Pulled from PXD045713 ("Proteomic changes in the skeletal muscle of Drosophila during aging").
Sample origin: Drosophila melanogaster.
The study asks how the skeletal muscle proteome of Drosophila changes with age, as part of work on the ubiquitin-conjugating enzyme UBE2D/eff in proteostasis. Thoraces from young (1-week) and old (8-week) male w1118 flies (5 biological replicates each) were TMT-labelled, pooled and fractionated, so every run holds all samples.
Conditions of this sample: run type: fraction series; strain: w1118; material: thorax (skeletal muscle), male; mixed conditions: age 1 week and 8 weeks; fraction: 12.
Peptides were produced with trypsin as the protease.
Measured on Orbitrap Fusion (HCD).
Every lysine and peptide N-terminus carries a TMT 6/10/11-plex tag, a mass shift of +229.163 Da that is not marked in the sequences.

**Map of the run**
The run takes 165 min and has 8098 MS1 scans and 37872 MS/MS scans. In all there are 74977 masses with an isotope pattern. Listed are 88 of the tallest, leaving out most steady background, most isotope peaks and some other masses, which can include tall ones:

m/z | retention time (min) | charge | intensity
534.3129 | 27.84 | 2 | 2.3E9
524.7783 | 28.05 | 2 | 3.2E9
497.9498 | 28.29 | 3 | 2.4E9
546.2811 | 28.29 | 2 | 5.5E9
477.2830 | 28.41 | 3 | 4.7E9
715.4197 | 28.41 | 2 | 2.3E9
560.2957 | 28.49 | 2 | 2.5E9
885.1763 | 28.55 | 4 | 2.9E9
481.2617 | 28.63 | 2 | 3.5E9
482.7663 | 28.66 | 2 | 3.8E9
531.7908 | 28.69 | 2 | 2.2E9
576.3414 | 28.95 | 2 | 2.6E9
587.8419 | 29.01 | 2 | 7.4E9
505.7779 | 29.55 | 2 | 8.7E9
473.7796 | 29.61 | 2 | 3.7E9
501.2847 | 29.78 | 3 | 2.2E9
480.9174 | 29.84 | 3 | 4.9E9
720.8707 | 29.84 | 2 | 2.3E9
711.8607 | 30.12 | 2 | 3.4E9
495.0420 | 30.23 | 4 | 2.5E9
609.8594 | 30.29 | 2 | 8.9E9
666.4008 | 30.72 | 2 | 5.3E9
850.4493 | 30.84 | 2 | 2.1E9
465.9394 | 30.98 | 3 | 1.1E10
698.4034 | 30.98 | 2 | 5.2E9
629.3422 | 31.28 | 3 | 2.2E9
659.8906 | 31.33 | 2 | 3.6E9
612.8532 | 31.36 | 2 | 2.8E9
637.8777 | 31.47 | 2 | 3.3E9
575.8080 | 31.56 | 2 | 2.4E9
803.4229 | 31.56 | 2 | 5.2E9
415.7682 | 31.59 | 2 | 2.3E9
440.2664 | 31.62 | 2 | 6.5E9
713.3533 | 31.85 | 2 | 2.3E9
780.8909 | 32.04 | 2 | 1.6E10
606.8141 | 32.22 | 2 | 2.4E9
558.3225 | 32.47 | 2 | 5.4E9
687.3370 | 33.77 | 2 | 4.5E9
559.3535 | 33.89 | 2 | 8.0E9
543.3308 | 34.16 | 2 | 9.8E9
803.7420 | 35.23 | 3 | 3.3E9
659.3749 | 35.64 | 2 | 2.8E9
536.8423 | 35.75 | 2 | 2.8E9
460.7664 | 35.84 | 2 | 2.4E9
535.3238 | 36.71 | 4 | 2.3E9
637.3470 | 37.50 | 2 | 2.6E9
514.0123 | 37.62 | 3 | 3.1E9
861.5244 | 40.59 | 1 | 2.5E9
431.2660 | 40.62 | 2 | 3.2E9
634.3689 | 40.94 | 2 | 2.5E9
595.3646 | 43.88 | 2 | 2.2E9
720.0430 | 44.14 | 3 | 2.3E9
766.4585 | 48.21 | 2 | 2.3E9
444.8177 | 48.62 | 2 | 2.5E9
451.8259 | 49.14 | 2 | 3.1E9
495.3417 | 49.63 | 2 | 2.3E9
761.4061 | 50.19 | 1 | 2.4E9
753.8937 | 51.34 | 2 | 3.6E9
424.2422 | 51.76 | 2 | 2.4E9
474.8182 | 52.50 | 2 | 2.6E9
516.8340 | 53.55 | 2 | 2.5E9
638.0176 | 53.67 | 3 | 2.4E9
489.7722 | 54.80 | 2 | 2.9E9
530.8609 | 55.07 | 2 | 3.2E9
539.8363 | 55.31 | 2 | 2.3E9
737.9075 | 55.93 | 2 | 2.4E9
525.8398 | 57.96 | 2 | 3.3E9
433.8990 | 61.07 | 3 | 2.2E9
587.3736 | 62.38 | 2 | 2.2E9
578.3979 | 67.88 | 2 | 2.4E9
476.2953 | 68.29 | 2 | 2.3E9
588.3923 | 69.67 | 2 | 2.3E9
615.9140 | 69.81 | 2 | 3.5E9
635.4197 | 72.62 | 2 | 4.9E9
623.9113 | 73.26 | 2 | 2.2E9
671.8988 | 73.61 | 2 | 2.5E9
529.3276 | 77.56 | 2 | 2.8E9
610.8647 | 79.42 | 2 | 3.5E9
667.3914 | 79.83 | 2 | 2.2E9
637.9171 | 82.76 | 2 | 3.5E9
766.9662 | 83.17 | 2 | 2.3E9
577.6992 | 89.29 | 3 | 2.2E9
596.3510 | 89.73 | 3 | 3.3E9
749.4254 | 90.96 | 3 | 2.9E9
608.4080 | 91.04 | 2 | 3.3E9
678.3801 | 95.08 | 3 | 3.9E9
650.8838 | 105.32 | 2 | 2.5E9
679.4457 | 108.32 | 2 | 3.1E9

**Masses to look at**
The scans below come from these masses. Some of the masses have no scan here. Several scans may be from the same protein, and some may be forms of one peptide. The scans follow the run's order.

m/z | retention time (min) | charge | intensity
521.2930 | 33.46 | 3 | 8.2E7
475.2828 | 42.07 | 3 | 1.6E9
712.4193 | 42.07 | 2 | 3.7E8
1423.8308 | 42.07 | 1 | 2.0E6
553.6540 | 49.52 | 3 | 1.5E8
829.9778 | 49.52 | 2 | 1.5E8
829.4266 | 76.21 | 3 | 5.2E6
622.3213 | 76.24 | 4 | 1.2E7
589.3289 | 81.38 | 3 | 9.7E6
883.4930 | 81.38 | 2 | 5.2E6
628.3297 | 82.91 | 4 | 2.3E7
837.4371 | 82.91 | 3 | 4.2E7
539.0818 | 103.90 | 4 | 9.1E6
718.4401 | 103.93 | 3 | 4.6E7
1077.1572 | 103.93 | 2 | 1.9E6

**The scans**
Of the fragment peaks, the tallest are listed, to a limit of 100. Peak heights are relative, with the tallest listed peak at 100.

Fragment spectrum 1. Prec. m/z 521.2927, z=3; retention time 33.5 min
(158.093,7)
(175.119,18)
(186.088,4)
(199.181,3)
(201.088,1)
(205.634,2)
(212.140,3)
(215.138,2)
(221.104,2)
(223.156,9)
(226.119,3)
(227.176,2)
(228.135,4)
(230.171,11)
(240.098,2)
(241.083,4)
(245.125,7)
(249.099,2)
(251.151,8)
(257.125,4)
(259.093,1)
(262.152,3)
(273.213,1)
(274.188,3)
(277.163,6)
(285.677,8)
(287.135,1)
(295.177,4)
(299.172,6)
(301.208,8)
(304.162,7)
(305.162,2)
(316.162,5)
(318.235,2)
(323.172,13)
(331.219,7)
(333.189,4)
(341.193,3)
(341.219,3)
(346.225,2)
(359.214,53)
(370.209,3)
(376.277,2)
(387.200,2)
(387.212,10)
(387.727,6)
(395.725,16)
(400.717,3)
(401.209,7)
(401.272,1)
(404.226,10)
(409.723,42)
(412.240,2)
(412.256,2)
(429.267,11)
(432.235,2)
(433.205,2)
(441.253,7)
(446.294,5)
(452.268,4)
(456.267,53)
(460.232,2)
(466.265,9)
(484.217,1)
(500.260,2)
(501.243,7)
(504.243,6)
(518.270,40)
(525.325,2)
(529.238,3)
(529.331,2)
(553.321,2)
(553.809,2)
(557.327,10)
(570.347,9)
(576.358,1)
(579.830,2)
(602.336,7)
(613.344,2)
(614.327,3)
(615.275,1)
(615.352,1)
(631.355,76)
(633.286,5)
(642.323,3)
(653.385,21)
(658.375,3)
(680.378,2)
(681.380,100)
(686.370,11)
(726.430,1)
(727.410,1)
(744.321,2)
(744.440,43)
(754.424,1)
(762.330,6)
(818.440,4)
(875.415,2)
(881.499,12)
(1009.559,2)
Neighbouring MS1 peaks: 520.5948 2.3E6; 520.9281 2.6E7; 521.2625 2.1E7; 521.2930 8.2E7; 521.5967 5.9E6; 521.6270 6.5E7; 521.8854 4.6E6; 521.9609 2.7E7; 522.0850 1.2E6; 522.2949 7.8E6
Top hit: EPPQHLINAASR [0.99]
Assigned peaks: 681.380: b(4); 631.355: y(6); 359.214: b(1); 456.267: b(2); 744.440: y(7); 409.723: b(5)++; 518.270: y(5); 653.385: a(4); 175.119: y(1); 323.172: int PPQ; 881.499: y(8); 230.171: intact tag; 404.226: y(4); 466.265: b(6)++; 223.156: int HL-CO; 251.151: int HL; 401.209: b(5)-NH3++; 441.253: y(8)++; 501.243: y(5)-NH3; 602.336: y(11)++; 331.219: a(1); 245.125: y(2)-NH3; 158.093: y(1)-NH3; 299.172: int INA; 316.162: y(3)-NH3; 333.189: y(3); 186.088: int NA; 257.125: int NAA; 228.135: int IN; 818.440: b(5); 226.119: int PQ; 199.181: int LI-CO; 262.152: y(2); 370.209: int INAA; 341.219: int LIN; 614.327: y(6)-NH3; 400.717: b(5)-H2O++; 613.344: y(6)-H2O; 553.321: b(3); 460.232: int PPQH; 579.830: b(8)++; 1009.559: y(9); 553.809: y(10)++; 525.325: a(3); 412.256: int LINA; 387.200: y(4)-NH3; 227.176: int LI; 500.260: y(5)-H2O; 615.352: b(9)++; 727.410: y(7)-NH3; 726.430: y(7)-H2O
Further peaks fit a co-eluting peptide: AQQELEEAEER, 3+, precursor 520.93. Ions: 304.162: y(2); 429.267: b(2); 433.205: y(3); 504.243: y(4); 557.327: b(3); 633.286: y(5); 686.370: b(4); 762.330: y(6); 875.415: y(7)

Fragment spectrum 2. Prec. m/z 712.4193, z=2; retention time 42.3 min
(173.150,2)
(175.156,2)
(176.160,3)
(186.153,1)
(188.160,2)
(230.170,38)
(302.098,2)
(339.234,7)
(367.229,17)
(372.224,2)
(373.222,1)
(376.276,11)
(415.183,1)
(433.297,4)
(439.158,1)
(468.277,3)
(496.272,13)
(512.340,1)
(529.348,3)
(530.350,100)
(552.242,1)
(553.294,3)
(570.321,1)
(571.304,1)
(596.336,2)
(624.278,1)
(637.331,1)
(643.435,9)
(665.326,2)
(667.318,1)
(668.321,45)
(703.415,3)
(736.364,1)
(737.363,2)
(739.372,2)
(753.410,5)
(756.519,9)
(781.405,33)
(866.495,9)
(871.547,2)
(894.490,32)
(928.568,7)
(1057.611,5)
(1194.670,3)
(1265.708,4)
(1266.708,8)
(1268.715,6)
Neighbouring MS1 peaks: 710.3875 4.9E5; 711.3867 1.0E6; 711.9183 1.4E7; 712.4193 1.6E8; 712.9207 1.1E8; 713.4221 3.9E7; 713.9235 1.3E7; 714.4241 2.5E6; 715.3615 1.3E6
Top hit: HEGDLIPGK [0.99]
Assigned peaks: 530.350: y(3); 668.321: b(4); 230.170: intact tag; 781.405: b(5); 894.490: b(6); 367.229: b(1); 496.272: b(2); 376.276: y(1); 643.435: y(4); 756.519: y(5); 866.495: a(6); 339.234: a(1); 928.568: y(7); 1057.611: y(8); 753.410: a(5); 433.297: y(2); 468.277: a(2); 703.415: precursor-H2O++; 553.294: b(3); 871.547: y(6); 302.098: int EGD; 415.183: int EGDL; 512.340: y(3)-H2O

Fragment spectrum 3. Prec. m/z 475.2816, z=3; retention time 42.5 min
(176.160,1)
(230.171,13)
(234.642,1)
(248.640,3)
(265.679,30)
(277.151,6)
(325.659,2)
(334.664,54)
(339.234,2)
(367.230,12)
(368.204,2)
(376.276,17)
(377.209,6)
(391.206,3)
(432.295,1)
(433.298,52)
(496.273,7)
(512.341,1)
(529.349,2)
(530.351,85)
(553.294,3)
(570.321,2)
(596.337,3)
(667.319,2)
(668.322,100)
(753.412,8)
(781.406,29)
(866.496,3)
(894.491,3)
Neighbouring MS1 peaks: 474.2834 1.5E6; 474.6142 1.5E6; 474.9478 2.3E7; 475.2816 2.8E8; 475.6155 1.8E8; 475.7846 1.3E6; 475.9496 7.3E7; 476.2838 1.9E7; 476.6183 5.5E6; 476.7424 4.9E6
Same neutral mass as scan 2, at another charge and at about the same time. The peaks in common include scan 2's b(2), b(3), b(4), b(5), b(6), y(1), y(2) and y(3).
Top hit: HEGDLIPGK [0.99]
Assigned peaks: 668.322: b(4); 530.351: y(3); 334.664: b(4)++; 433.298: y(2); 265.679: y(3)++; 781.406: b(5); 376.276: y(1); 230.171: intact tag; 367.230: b(1); 753.412: a(5); 496.273: b(2); 277.151: b(3)++; 391.206: b(5)++; 248.640: b(2)++; 553.294: b(3); 894.491: b(6); 866.496: a(6); 339.234: a(1); 325.659: b(4)-H2O++; 512.341: y(3)-H2O

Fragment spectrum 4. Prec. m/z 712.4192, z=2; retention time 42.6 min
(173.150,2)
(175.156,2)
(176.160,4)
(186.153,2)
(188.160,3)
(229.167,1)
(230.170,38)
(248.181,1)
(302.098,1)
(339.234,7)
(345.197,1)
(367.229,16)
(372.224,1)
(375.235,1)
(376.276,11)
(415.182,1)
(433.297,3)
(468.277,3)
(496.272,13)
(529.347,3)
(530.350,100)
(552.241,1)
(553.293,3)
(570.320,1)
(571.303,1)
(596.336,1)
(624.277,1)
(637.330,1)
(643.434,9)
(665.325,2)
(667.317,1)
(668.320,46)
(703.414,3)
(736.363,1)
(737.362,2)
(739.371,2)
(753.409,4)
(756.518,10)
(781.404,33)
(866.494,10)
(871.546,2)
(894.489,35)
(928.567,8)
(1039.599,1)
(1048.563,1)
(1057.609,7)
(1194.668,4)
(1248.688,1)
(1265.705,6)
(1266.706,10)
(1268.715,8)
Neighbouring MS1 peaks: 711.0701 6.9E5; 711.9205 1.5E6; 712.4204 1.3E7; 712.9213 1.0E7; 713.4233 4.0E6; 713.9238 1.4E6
The same precursor as scan 2 and at about the same time. The peaks in common include scan 2's y(1), y(2), y(3), y(4), y(5), y(6), y(7) and y(8).
Top hit: HEGDLIPGK [0.99]
Assigned peaks: 530.350: y(3); 668.320: b(4); 230.170: intact tag; 894.489: b(6); 781.404: b(5); 367.229: b(1); 496.272: b(2); 376.276: y(1); 756.518: y(5); 866.494: a(6); 643.434: y(4); 928.567: y(7); 339.234: a(1); 1057.609: y(8); 753.409: a(5); 433.297: y(2); 468.277: a(2); 703.414: precursor-H2O++; 553.293: b(3); 871.546: y(6); 302.098: int EGD; 415.182: int EGDL; 1039.599: y(8)-H2O; 1048.563: b(8)

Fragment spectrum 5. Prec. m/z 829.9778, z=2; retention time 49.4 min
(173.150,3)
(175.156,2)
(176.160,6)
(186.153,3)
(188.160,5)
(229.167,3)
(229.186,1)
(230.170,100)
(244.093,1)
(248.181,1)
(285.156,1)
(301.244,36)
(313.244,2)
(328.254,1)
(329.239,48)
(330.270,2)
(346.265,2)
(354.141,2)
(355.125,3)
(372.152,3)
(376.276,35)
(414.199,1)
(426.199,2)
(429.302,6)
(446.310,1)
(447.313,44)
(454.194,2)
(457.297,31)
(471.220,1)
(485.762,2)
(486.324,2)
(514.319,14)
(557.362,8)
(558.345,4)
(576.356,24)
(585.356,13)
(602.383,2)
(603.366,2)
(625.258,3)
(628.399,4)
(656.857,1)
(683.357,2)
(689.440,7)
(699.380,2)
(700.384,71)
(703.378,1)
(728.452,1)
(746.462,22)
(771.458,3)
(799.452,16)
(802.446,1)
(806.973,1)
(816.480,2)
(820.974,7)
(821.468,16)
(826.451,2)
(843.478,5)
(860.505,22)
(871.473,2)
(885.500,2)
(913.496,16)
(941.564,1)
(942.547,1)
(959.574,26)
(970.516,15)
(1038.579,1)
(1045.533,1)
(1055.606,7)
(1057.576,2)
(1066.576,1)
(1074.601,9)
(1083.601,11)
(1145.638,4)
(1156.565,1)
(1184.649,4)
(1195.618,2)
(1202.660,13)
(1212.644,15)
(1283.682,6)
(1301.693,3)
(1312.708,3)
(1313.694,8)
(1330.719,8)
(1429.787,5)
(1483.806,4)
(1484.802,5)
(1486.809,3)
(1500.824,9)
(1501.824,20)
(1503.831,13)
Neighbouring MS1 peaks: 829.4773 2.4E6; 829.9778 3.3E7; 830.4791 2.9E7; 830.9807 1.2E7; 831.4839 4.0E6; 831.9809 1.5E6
Top hit: VQGADVNGLEAK [0.99]
Assigned peaks: 230.170: intact tag; 700.384: b(5); 329.239: b(1); 447.313: y(2); 301.244: a(1); 376.276: y(1); 457.297: b(2); 959.574: y(7); 576.356: y(3); 860.505: y(6); 746.462: y(5); 799.452: b(6); 821.468: precursor-NH3++; 913.496: b(7); 970.516: b(8); 1212.644: b(10); 514.319: b(3); 1202.660: y(10); 585.356: b(4); 1083.601: b(9); 1074.601: y(8); 1313.694: y(11)-NH3; 557.362: a(4); 1330.719: y(11); 689.440: y(4); 820.974: precursor-H2O++; 1055.606: a(9); 429.302: a(2); 1283.682: b(11); 843.478: y(6)-NH3; 1145.638: y(9); 558.345: y(3)-H2O; 1184.649: y(10)-H2O; 1312.708: y(11)-H2O; 771.458: a(6); 372.152: int QGAD; 885.500: a(7); 1195.618: b(10)-NH3; 486.324: a(3); 683.357: b(5)-NH3; 1057.576: y(8)-NH3; 285.156: int NGL; 942.547: y(7)-NH3; 656.857: y(11)-H2O++; 414.199: int NGLE; 728.452: y(5)-H2O; 1066.576: b(9)-NH3; 244.093: int GAD; 941.564: y(7)-H2O

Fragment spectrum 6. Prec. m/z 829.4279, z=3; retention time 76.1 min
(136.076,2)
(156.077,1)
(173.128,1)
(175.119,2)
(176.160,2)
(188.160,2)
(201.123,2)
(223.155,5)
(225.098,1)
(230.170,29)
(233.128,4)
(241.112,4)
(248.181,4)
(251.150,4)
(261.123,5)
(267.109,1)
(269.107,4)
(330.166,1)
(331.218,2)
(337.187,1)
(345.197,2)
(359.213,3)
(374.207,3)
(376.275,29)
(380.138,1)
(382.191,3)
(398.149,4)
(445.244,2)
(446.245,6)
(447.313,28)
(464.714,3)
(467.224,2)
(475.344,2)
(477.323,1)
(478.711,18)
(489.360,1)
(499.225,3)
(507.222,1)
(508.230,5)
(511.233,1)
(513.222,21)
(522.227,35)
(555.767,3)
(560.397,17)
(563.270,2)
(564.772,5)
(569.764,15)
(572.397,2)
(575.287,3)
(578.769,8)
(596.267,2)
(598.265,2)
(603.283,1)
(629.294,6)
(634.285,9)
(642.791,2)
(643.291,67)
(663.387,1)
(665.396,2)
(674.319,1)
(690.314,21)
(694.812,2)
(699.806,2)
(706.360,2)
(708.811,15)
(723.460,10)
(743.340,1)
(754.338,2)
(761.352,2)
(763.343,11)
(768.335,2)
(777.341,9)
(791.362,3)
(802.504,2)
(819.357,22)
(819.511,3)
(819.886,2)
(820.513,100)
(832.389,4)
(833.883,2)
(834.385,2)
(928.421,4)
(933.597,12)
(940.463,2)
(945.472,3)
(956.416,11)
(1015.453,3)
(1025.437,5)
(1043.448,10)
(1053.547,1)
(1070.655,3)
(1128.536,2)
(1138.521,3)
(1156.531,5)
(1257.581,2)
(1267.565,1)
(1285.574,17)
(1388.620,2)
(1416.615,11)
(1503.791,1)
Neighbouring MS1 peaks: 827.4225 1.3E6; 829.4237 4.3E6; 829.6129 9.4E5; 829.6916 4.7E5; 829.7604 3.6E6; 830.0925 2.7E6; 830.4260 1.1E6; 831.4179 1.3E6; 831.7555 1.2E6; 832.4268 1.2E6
Top hit: TDEDEHSIEMHLPYIAK [0.99]
Assigned peaks: 820.513: y(5); 643.291: b(9)++; 522.227: b(7)++; 230.170: intact tag; 376.275: y(1); 447.313: y(2); 819.357: b(5); 690.314: b(4); 513.222: b(7)-H2O++; 478.711: b(6)++; 560.397: y(3); 1285.574: b(9); 708.811: b(10)++; 569.764: b(8)-H2O++; 933.597: y(6); 956.416: b(6); 1416.615: b(10); 723.460: y(4); 1043.448: b(7); 777.341: b(11)++; 634.285: b(9)-H2O++; 578.769: b(8)++; 446.245: b(2); 261.123: int PY; 1156.531: b(8); 1025.437: b(7)-H2O; 223.155: int HL-CO; 251.150: int HL; 398.149: int EMH; 269.107: int MH; 233.128: int PY-CO; 928.421: a(6); 241.112: int MH-CO; 374.207: int LPY; 791.362: a(5); 1138.521: b(8)-H2O; 382.191: int MHL; 575.287: b(3); 1070.655: y(7); 1015.453: a(7); 699.806: b(10)-H2O++; 1388.620: a(10); 331.218: b(1); 834.385: b(12)++ M+1; 445.244: int PYIA; 136.076: immonium Y; 1257.581: a(9); 1128.536: a(8); 833.883: b(12)++; 467.224: int EHSI; 768.335: b(11)-H2O++; 201.123: int SI; 511.233: int IEMH; 267.109: int EH; 173.128: int SI-CO; 380.138: int EMH-H2O; 1267.565: b(9)-H2O; 330.166: int SIE; 225.098: int HS

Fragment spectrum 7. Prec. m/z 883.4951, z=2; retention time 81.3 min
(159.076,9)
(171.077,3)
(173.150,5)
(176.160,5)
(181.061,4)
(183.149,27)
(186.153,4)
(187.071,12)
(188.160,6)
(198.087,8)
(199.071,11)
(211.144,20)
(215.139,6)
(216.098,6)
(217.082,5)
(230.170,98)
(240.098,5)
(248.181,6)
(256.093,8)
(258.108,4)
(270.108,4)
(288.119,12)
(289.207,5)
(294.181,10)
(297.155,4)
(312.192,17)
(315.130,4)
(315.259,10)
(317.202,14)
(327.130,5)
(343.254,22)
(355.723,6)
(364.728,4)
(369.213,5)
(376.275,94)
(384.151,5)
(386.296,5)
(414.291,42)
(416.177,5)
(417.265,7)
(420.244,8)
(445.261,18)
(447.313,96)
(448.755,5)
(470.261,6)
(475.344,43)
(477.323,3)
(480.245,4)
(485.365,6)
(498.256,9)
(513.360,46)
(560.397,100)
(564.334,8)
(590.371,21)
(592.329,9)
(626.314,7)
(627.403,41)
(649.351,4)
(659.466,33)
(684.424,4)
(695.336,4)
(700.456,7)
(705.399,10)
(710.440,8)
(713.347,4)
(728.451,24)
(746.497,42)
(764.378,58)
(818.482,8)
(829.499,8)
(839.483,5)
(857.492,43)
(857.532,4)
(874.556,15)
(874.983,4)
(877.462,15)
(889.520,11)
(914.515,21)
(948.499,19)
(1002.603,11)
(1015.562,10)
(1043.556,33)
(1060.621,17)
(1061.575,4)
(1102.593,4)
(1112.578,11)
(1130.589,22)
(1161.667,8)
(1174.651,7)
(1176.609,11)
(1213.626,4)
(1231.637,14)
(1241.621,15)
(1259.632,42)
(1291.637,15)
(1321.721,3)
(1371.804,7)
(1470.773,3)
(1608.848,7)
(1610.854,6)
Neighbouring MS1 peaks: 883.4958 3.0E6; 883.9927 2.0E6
Top hit: SQFGDIAIDDVK [0.90]
Assigned peaks: 230.170: intact tag; 376.275: y(1); 764.378: b(5); 475.344: y(2); 590.371: y(3); 948.499: b(7); 445.261: b(2); 1291.637: b(10); 877.462: b(6); 317.202: b(1); 1002.603: y(7); 889.520: y(6); 1176.609: b(9); 705.399: y(4); 592.329: b(3); 564.334: a(3); 818.482: y(5); 417.265: a(2); 1174.651: y(9); 289.207: a(1); 649.351: b(4); 874.983: precursor-NH3++; 1061.575: b(8); 1321.721: y(10)

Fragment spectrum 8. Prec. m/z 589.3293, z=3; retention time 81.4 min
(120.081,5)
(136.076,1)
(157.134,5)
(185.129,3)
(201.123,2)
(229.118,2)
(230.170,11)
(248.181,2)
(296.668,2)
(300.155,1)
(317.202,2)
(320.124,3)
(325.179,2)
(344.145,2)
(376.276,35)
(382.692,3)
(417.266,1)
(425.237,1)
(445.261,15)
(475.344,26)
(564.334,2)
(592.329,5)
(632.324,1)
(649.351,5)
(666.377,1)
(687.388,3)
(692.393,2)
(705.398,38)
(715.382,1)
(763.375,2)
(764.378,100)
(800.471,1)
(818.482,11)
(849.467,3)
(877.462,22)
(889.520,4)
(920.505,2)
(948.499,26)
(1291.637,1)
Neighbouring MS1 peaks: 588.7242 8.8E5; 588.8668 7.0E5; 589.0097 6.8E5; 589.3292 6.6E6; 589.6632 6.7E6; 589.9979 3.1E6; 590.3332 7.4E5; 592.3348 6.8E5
Same neutral mass as scan 7, in a different charge state and at about the same time. Shared peaks include scan 7's b(6), b(7), b(10), y(1), y(2), y(4), y(5) and y(6).
Top hit: SQFGDIAIDDVK [0.99]
Assigned peaks: 764.378: b(5); 705.398: y(4); 376.276: y(1); 475.344: y(2); 948.499: b(7); 877.462: b(6); 445.261: b(2); 818.482: y(5); 230.170: intact tag; 592.329: b(3); 157.134: int IA-CO; 649.351: b(4); 120.081: immonium F; 889.520: y(6); 687.388: y(4)-H2O; 320.124: int FGD; 849.467: a(6); 185.129: int IA; 201.123: int DI-CO; 920.505: a(7); 317.202: b(1); 229.118: int DI; 344.145: int IDD; 564.334: a(3); 300.155: int DIA; 417.266: a(2); 1291.637: b(10); 632.324: b(4)-NH3; 800.471: y(5)-H2O

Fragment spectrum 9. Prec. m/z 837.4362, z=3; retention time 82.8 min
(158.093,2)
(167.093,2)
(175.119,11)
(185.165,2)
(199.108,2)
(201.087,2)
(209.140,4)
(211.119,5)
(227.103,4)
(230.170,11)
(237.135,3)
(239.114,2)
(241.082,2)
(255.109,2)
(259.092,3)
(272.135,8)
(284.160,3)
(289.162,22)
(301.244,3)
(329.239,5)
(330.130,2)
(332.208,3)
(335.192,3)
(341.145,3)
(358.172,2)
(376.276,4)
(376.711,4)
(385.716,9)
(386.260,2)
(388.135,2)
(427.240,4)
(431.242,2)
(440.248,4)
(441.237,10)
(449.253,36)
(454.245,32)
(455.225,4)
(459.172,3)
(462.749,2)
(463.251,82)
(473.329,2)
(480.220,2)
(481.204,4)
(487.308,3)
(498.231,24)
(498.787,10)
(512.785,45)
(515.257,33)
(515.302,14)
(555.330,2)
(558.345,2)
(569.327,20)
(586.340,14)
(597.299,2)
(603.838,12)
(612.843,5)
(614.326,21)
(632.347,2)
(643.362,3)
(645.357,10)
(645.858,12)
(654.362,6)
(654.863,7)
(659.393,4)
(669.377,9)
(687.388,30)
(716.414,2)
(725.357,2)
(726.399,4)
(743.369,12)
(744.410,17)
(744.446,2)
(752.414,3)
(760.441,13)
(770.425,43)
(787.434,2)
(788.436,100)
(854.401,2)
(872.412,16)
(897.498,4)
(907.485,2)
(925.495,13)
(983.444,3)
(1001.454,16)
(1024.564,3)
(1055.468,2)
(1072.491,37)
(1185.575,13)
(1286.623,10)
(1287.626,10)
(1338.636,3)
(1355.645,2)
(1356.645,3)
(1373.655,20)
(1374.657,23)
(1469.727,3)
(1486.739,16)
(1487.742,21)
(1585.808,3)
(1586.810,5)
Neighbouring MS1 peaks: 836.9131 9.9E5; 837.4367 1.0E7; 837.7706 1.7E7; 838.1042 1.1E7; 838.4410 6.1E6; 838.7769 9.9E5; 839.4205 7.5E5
Top hit: VGEATTHVLSTIAEEEVPENR [0.99]
Assigned peaks: 788.436: b(6); 463.251: b(7)++; 512.785: b(8)++; 770.425: b(6)-H2O; 1072.491: y(9); 515.257: y(4); 454.245: b(7)-H2O++; 687.388: b(5); 498.231: y(4)-NH3; 1374.657: y(12) M+1; 289.162: y(2); 614.326: y(5); 1487.742: y(13) M+1; 1373.655: y(12); 569.327: b(9)++; 872.412: y(7); 1001.454: y(8); 1486.739: y(13); 515.302: b(3); 586.340: b(4); 925.495: b(7); 1185.575: y(10); 760.441: a(6); 603.838: b(10)-H2O++; 743.369: y(6); 230.170: intact tag; 175.119: y(1); 1287.626: y(11) M+1; 1286.623: y(11); 669.377: b(5)-H2O; 272.135: y(2)-NH3; 654.863: b(11)-H2O++ M+1; 654.362: b(11)-H2O++; 329.239: b(1); 612.843: b(10)++; 1586.810: y(14) M+1; 211.119: int TH-CO; 897.498: a(7); 209.140: int HV-CO; 227.103: int PE; 659.393: a(5); 983.444: y(8)-H2O; 237.135: int HV; 1585.808: y(14); 459.172: int AEEE; 341.145: int PEN; 301.244: a(1); 1024.564: b(8); 1356.645: y(12)-H2O M+1; 487.308: a(3); 259.092: int EE; 201.087: int EA; 597.299: y(5)-NH3; 854.401: y(7)-H2O; 907.485: b(7)-H2O; 330.130: int AEE; 386.260: b(2); 558.345: a(4); 1355.645: y(12)-H2O; 199.108: int PE-CO; 388.135: int EEE; 239.114: int TH; 241.082: int EE-H2O; 158.093: y(1)-NH3; 725.357: y(6)-H2O; 1055.468: y(9)-NH3

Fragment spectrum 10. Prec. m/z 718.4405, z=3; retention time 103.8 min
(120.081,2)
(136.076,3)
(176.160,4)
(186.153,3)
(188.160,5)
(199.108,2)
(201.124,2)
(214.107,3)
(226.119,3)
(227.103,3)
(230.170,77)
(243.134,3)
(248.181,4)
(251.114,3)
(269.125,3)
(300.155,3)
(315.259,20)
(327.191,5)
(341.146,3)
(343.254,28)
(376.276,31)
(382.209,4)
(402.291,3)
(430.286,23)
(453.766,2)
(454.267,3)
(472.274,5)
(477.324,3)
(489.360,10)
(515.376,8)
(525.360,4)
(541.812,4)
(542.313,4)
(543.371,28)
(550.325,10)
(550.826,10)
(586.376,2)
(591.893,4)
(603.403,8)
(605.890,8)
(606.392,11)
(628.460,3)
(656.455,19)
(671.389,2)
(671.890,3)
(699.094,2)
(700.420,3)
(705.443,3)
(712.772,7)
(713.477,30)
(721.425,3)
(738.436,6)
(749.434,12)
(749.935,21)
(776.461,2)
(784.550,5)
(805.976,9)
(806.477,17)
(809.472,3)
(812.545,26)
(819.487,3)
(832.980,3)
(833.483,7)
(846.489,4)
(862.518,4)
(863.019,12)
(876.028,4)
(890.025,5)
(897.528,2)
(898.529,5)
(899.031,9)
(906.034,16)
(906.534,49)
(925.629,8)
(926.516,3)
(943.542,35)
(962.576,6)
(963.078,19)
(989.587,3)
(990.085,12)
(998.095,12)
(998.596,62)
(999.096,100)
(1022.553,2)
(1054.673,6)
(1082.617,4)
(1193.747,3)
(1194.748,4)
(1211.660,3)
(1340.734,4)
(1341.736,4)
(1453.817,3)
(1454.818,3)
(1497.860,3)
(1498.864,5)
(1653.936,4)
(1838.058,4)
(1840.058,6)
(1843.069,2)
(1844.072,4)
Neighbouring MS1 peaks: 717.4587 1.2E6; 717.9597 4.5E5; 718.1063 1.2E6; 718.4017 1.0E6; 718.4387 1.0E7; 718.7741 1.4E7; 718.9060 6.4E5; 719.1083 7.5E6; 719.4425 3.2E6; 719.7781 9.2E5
Top hit: LSLIGVIERPENNLK [0.99]
Assigned peaks: 230.170: intact tag; 943.542: y(6); 376.276: y(1); 713.477: b(5); 343.254: b(1); 543.371: b(3); 812.545: b(6); 430.286: b(2); 749.935: y(11)++ M+1; 315.259: a(1); 656.455: b(4); 906.034: y(14)++; 749.434: y(11)++; 606.392: b(9)++ M+1; 489.360: y(2); 550.826: y(7)++ M+1; 550.325: y(7)++; 805.976: y(12)++; 925.629: b(7); 605.890: b(9)++; 603.403: y(3); 515.376: a(3); 712.772: precursor-NH3+++; 1054.673: b(8); 472.274: y(6)++; 784.550: a(6); 1498.864: y(11) M+1; 862.518: y(13)++; 1082.617: y(7)-NH3; 542.313: y(7)-NH3++ M+1; 1194.748: b(9)-NH3 M+1; 541.812: y(7)-NH3++; 846.489: y(5); 525.360: b(3)-H2O; 227.103: int PE; 243.134: int IE; 926.516: y(6)-NH3; 700.420: y(4)-NH3; 1497.860: y(11); 402.291: a(2); 1193.747: b(9)-NH3; 832.980: b(13)++; 628.460: a(4); 671.890: y(9)++ M+1; 1211.660: y(8)-NH3; 341.146: int PEN; 201.124: int SL; 671.389: y(9)++; 586.376: y(3)-NH3; 199.108: int PE-CO; 897.528: y(14)-NH3++

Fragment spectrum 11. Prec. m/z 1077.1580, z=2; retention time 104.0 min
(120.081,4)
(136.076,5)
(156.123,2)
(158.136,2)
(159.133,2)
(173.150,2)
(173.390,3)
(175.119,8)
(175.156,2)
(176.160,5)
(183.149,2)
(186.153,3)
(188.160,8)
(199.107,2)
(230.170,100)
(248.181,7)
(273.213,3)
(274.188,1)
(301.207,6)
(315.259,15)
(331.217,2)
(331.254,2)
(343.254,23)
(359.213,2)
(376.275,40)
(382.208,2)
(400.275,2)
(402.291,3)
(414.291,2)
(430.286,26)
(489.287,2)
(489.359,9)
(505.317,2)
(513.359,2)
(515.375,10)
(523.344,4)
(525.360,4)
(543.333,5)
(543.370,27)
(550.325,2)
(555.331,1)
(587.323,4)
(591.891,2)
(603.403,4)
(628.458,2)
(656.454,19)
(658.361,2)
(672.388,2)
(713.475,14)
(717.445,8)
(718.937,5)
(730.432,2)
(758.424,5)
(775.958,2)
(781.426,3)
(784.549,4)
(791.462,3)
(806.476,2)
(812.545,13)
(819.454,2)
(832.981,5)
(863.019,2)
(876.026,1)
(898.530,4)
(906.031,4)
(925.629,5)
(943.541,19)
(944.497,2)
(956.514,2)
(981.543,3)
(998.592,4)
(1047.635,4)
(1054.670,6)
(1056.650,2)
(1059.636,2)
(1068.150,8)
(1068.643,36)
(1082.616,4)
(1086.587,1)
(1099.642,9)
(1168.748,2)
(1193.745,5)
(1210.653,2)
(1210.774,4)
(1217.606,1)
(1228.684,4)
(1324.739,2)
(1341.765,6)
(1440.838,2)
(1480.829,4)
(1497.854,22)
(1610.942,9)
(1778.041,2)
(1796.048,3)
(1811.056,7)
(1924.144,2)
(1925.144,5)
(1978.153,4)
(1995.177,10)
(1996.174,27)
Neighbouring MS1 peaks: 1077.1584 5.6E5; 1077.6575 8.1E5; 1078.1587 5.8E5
The same neutral mass as scan 10, at another charge and at about the same time. The peaks in common include scan 10's b(13)++, y(1), y(2), y(3), y(6), y(7)++, y(11) and y(14)++.
Top hit: LSLIGVIERPENNLK [0.99]
Assigned peaks: 230.170: intact tag; 376.275: y(1); 1068.643: precursor-NH3++; 543.370: b(3); 430.286: b(2); 343.254: b(1); 1497.854: y(11); 943.541: y(6); 656.454: b(4); 315.259: a(1); 713.475: b(5); 812.545: b(6); 515.375: a(3); 1610.942: y(12); 489.359: y(2); 1099.642: y(7); 717.445: y(4); 1068.150: precursor-H2O++; 1811.056: y(14); 1341.765: y(9); 1054.670: b(8); 832.981: b(13)++; 1193.745: b(9)-NH3; 718.937: b(11)++; 925.629: b(7); 1210.774: b(9); 525.360: b(3)-H2O; 784.549: a(6); 603.403: y(3); 906.031: y(14)++; 1082.616: y(7)-NH3; 1228.684: y(8); 1480.829: y(11)-NH3; 402.291: a(2); 1324.739: y(9)-NH3; 628.458: a(4); 775.958: b(12)++; 1778.041: b(14); 550.325: y(7)++; 1440.838: y(10)

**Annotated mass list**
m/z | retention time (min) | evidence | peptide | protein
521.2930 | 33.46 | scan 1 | EPPQHLINAASR | rhea
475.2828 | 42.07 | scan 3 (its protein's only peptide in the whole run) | HEGDLIPGK | LD46156p (Q8MR08) (rests on one peptide)
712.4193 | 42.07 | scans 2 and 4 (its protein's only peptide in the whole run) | HEGDLIPGK | LD46156p (Q8MR08) (rests on one peptide)
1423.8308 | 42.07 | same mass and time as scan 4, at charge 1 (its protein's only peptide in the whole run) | HEGDLIPGK | LD46156p (Q8MR08) (rests on one peptide)
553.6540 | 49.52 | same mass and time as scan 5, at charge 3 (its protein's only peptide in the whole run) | VQGADVNGLEAK | Txl (rests on one peptide)
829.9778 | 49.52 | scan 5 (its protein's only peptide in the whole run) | VQGADVNGLEAK | Txl (rests on one peptide)
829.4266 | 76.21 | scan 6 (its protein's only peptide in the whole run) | TDEDEHSIEMHLPYIAK | dMEMO (rests on one peptide)
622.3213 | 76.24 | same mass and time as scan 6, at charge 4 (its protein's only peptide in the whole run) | TDEDEHSIEMHLPYIAK | dMEMO (rests on one peptide)
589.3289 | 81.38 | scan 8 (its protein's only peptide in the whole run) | SQFGDIAIDDVK | Sr-CII (rests on one peptide)
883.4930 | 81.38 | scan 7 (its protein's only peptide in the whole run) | SQFGDIAIDDVK | Sr-CII (rests on one peptide)
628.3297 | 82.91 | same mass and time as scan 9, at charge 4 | VGEATTHVLSTIAEEEVPENR | rhea
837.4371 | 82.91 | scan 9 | VGEATTHVLSTIAEEEVPENR | rhea
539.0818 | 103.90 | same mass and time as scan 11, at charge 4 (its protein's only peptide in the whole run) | LSLIGVIERPENNLK | Tig (rests on one peptide)
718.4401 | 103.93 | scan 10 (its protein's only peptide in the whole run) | LSLIGVIERPENNLK | Tig (rests on one peptide)
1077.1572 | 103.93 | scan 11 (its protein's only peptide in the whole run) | LSLIGVIERPENNLK | Tig (rests on one peptide)

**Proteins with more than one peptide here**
- Scans 1 and 9: 2 peptides of Rhea, isoform B (rhea, Q9VSL8). These scans cover residues 648-680 of its 2836 residues.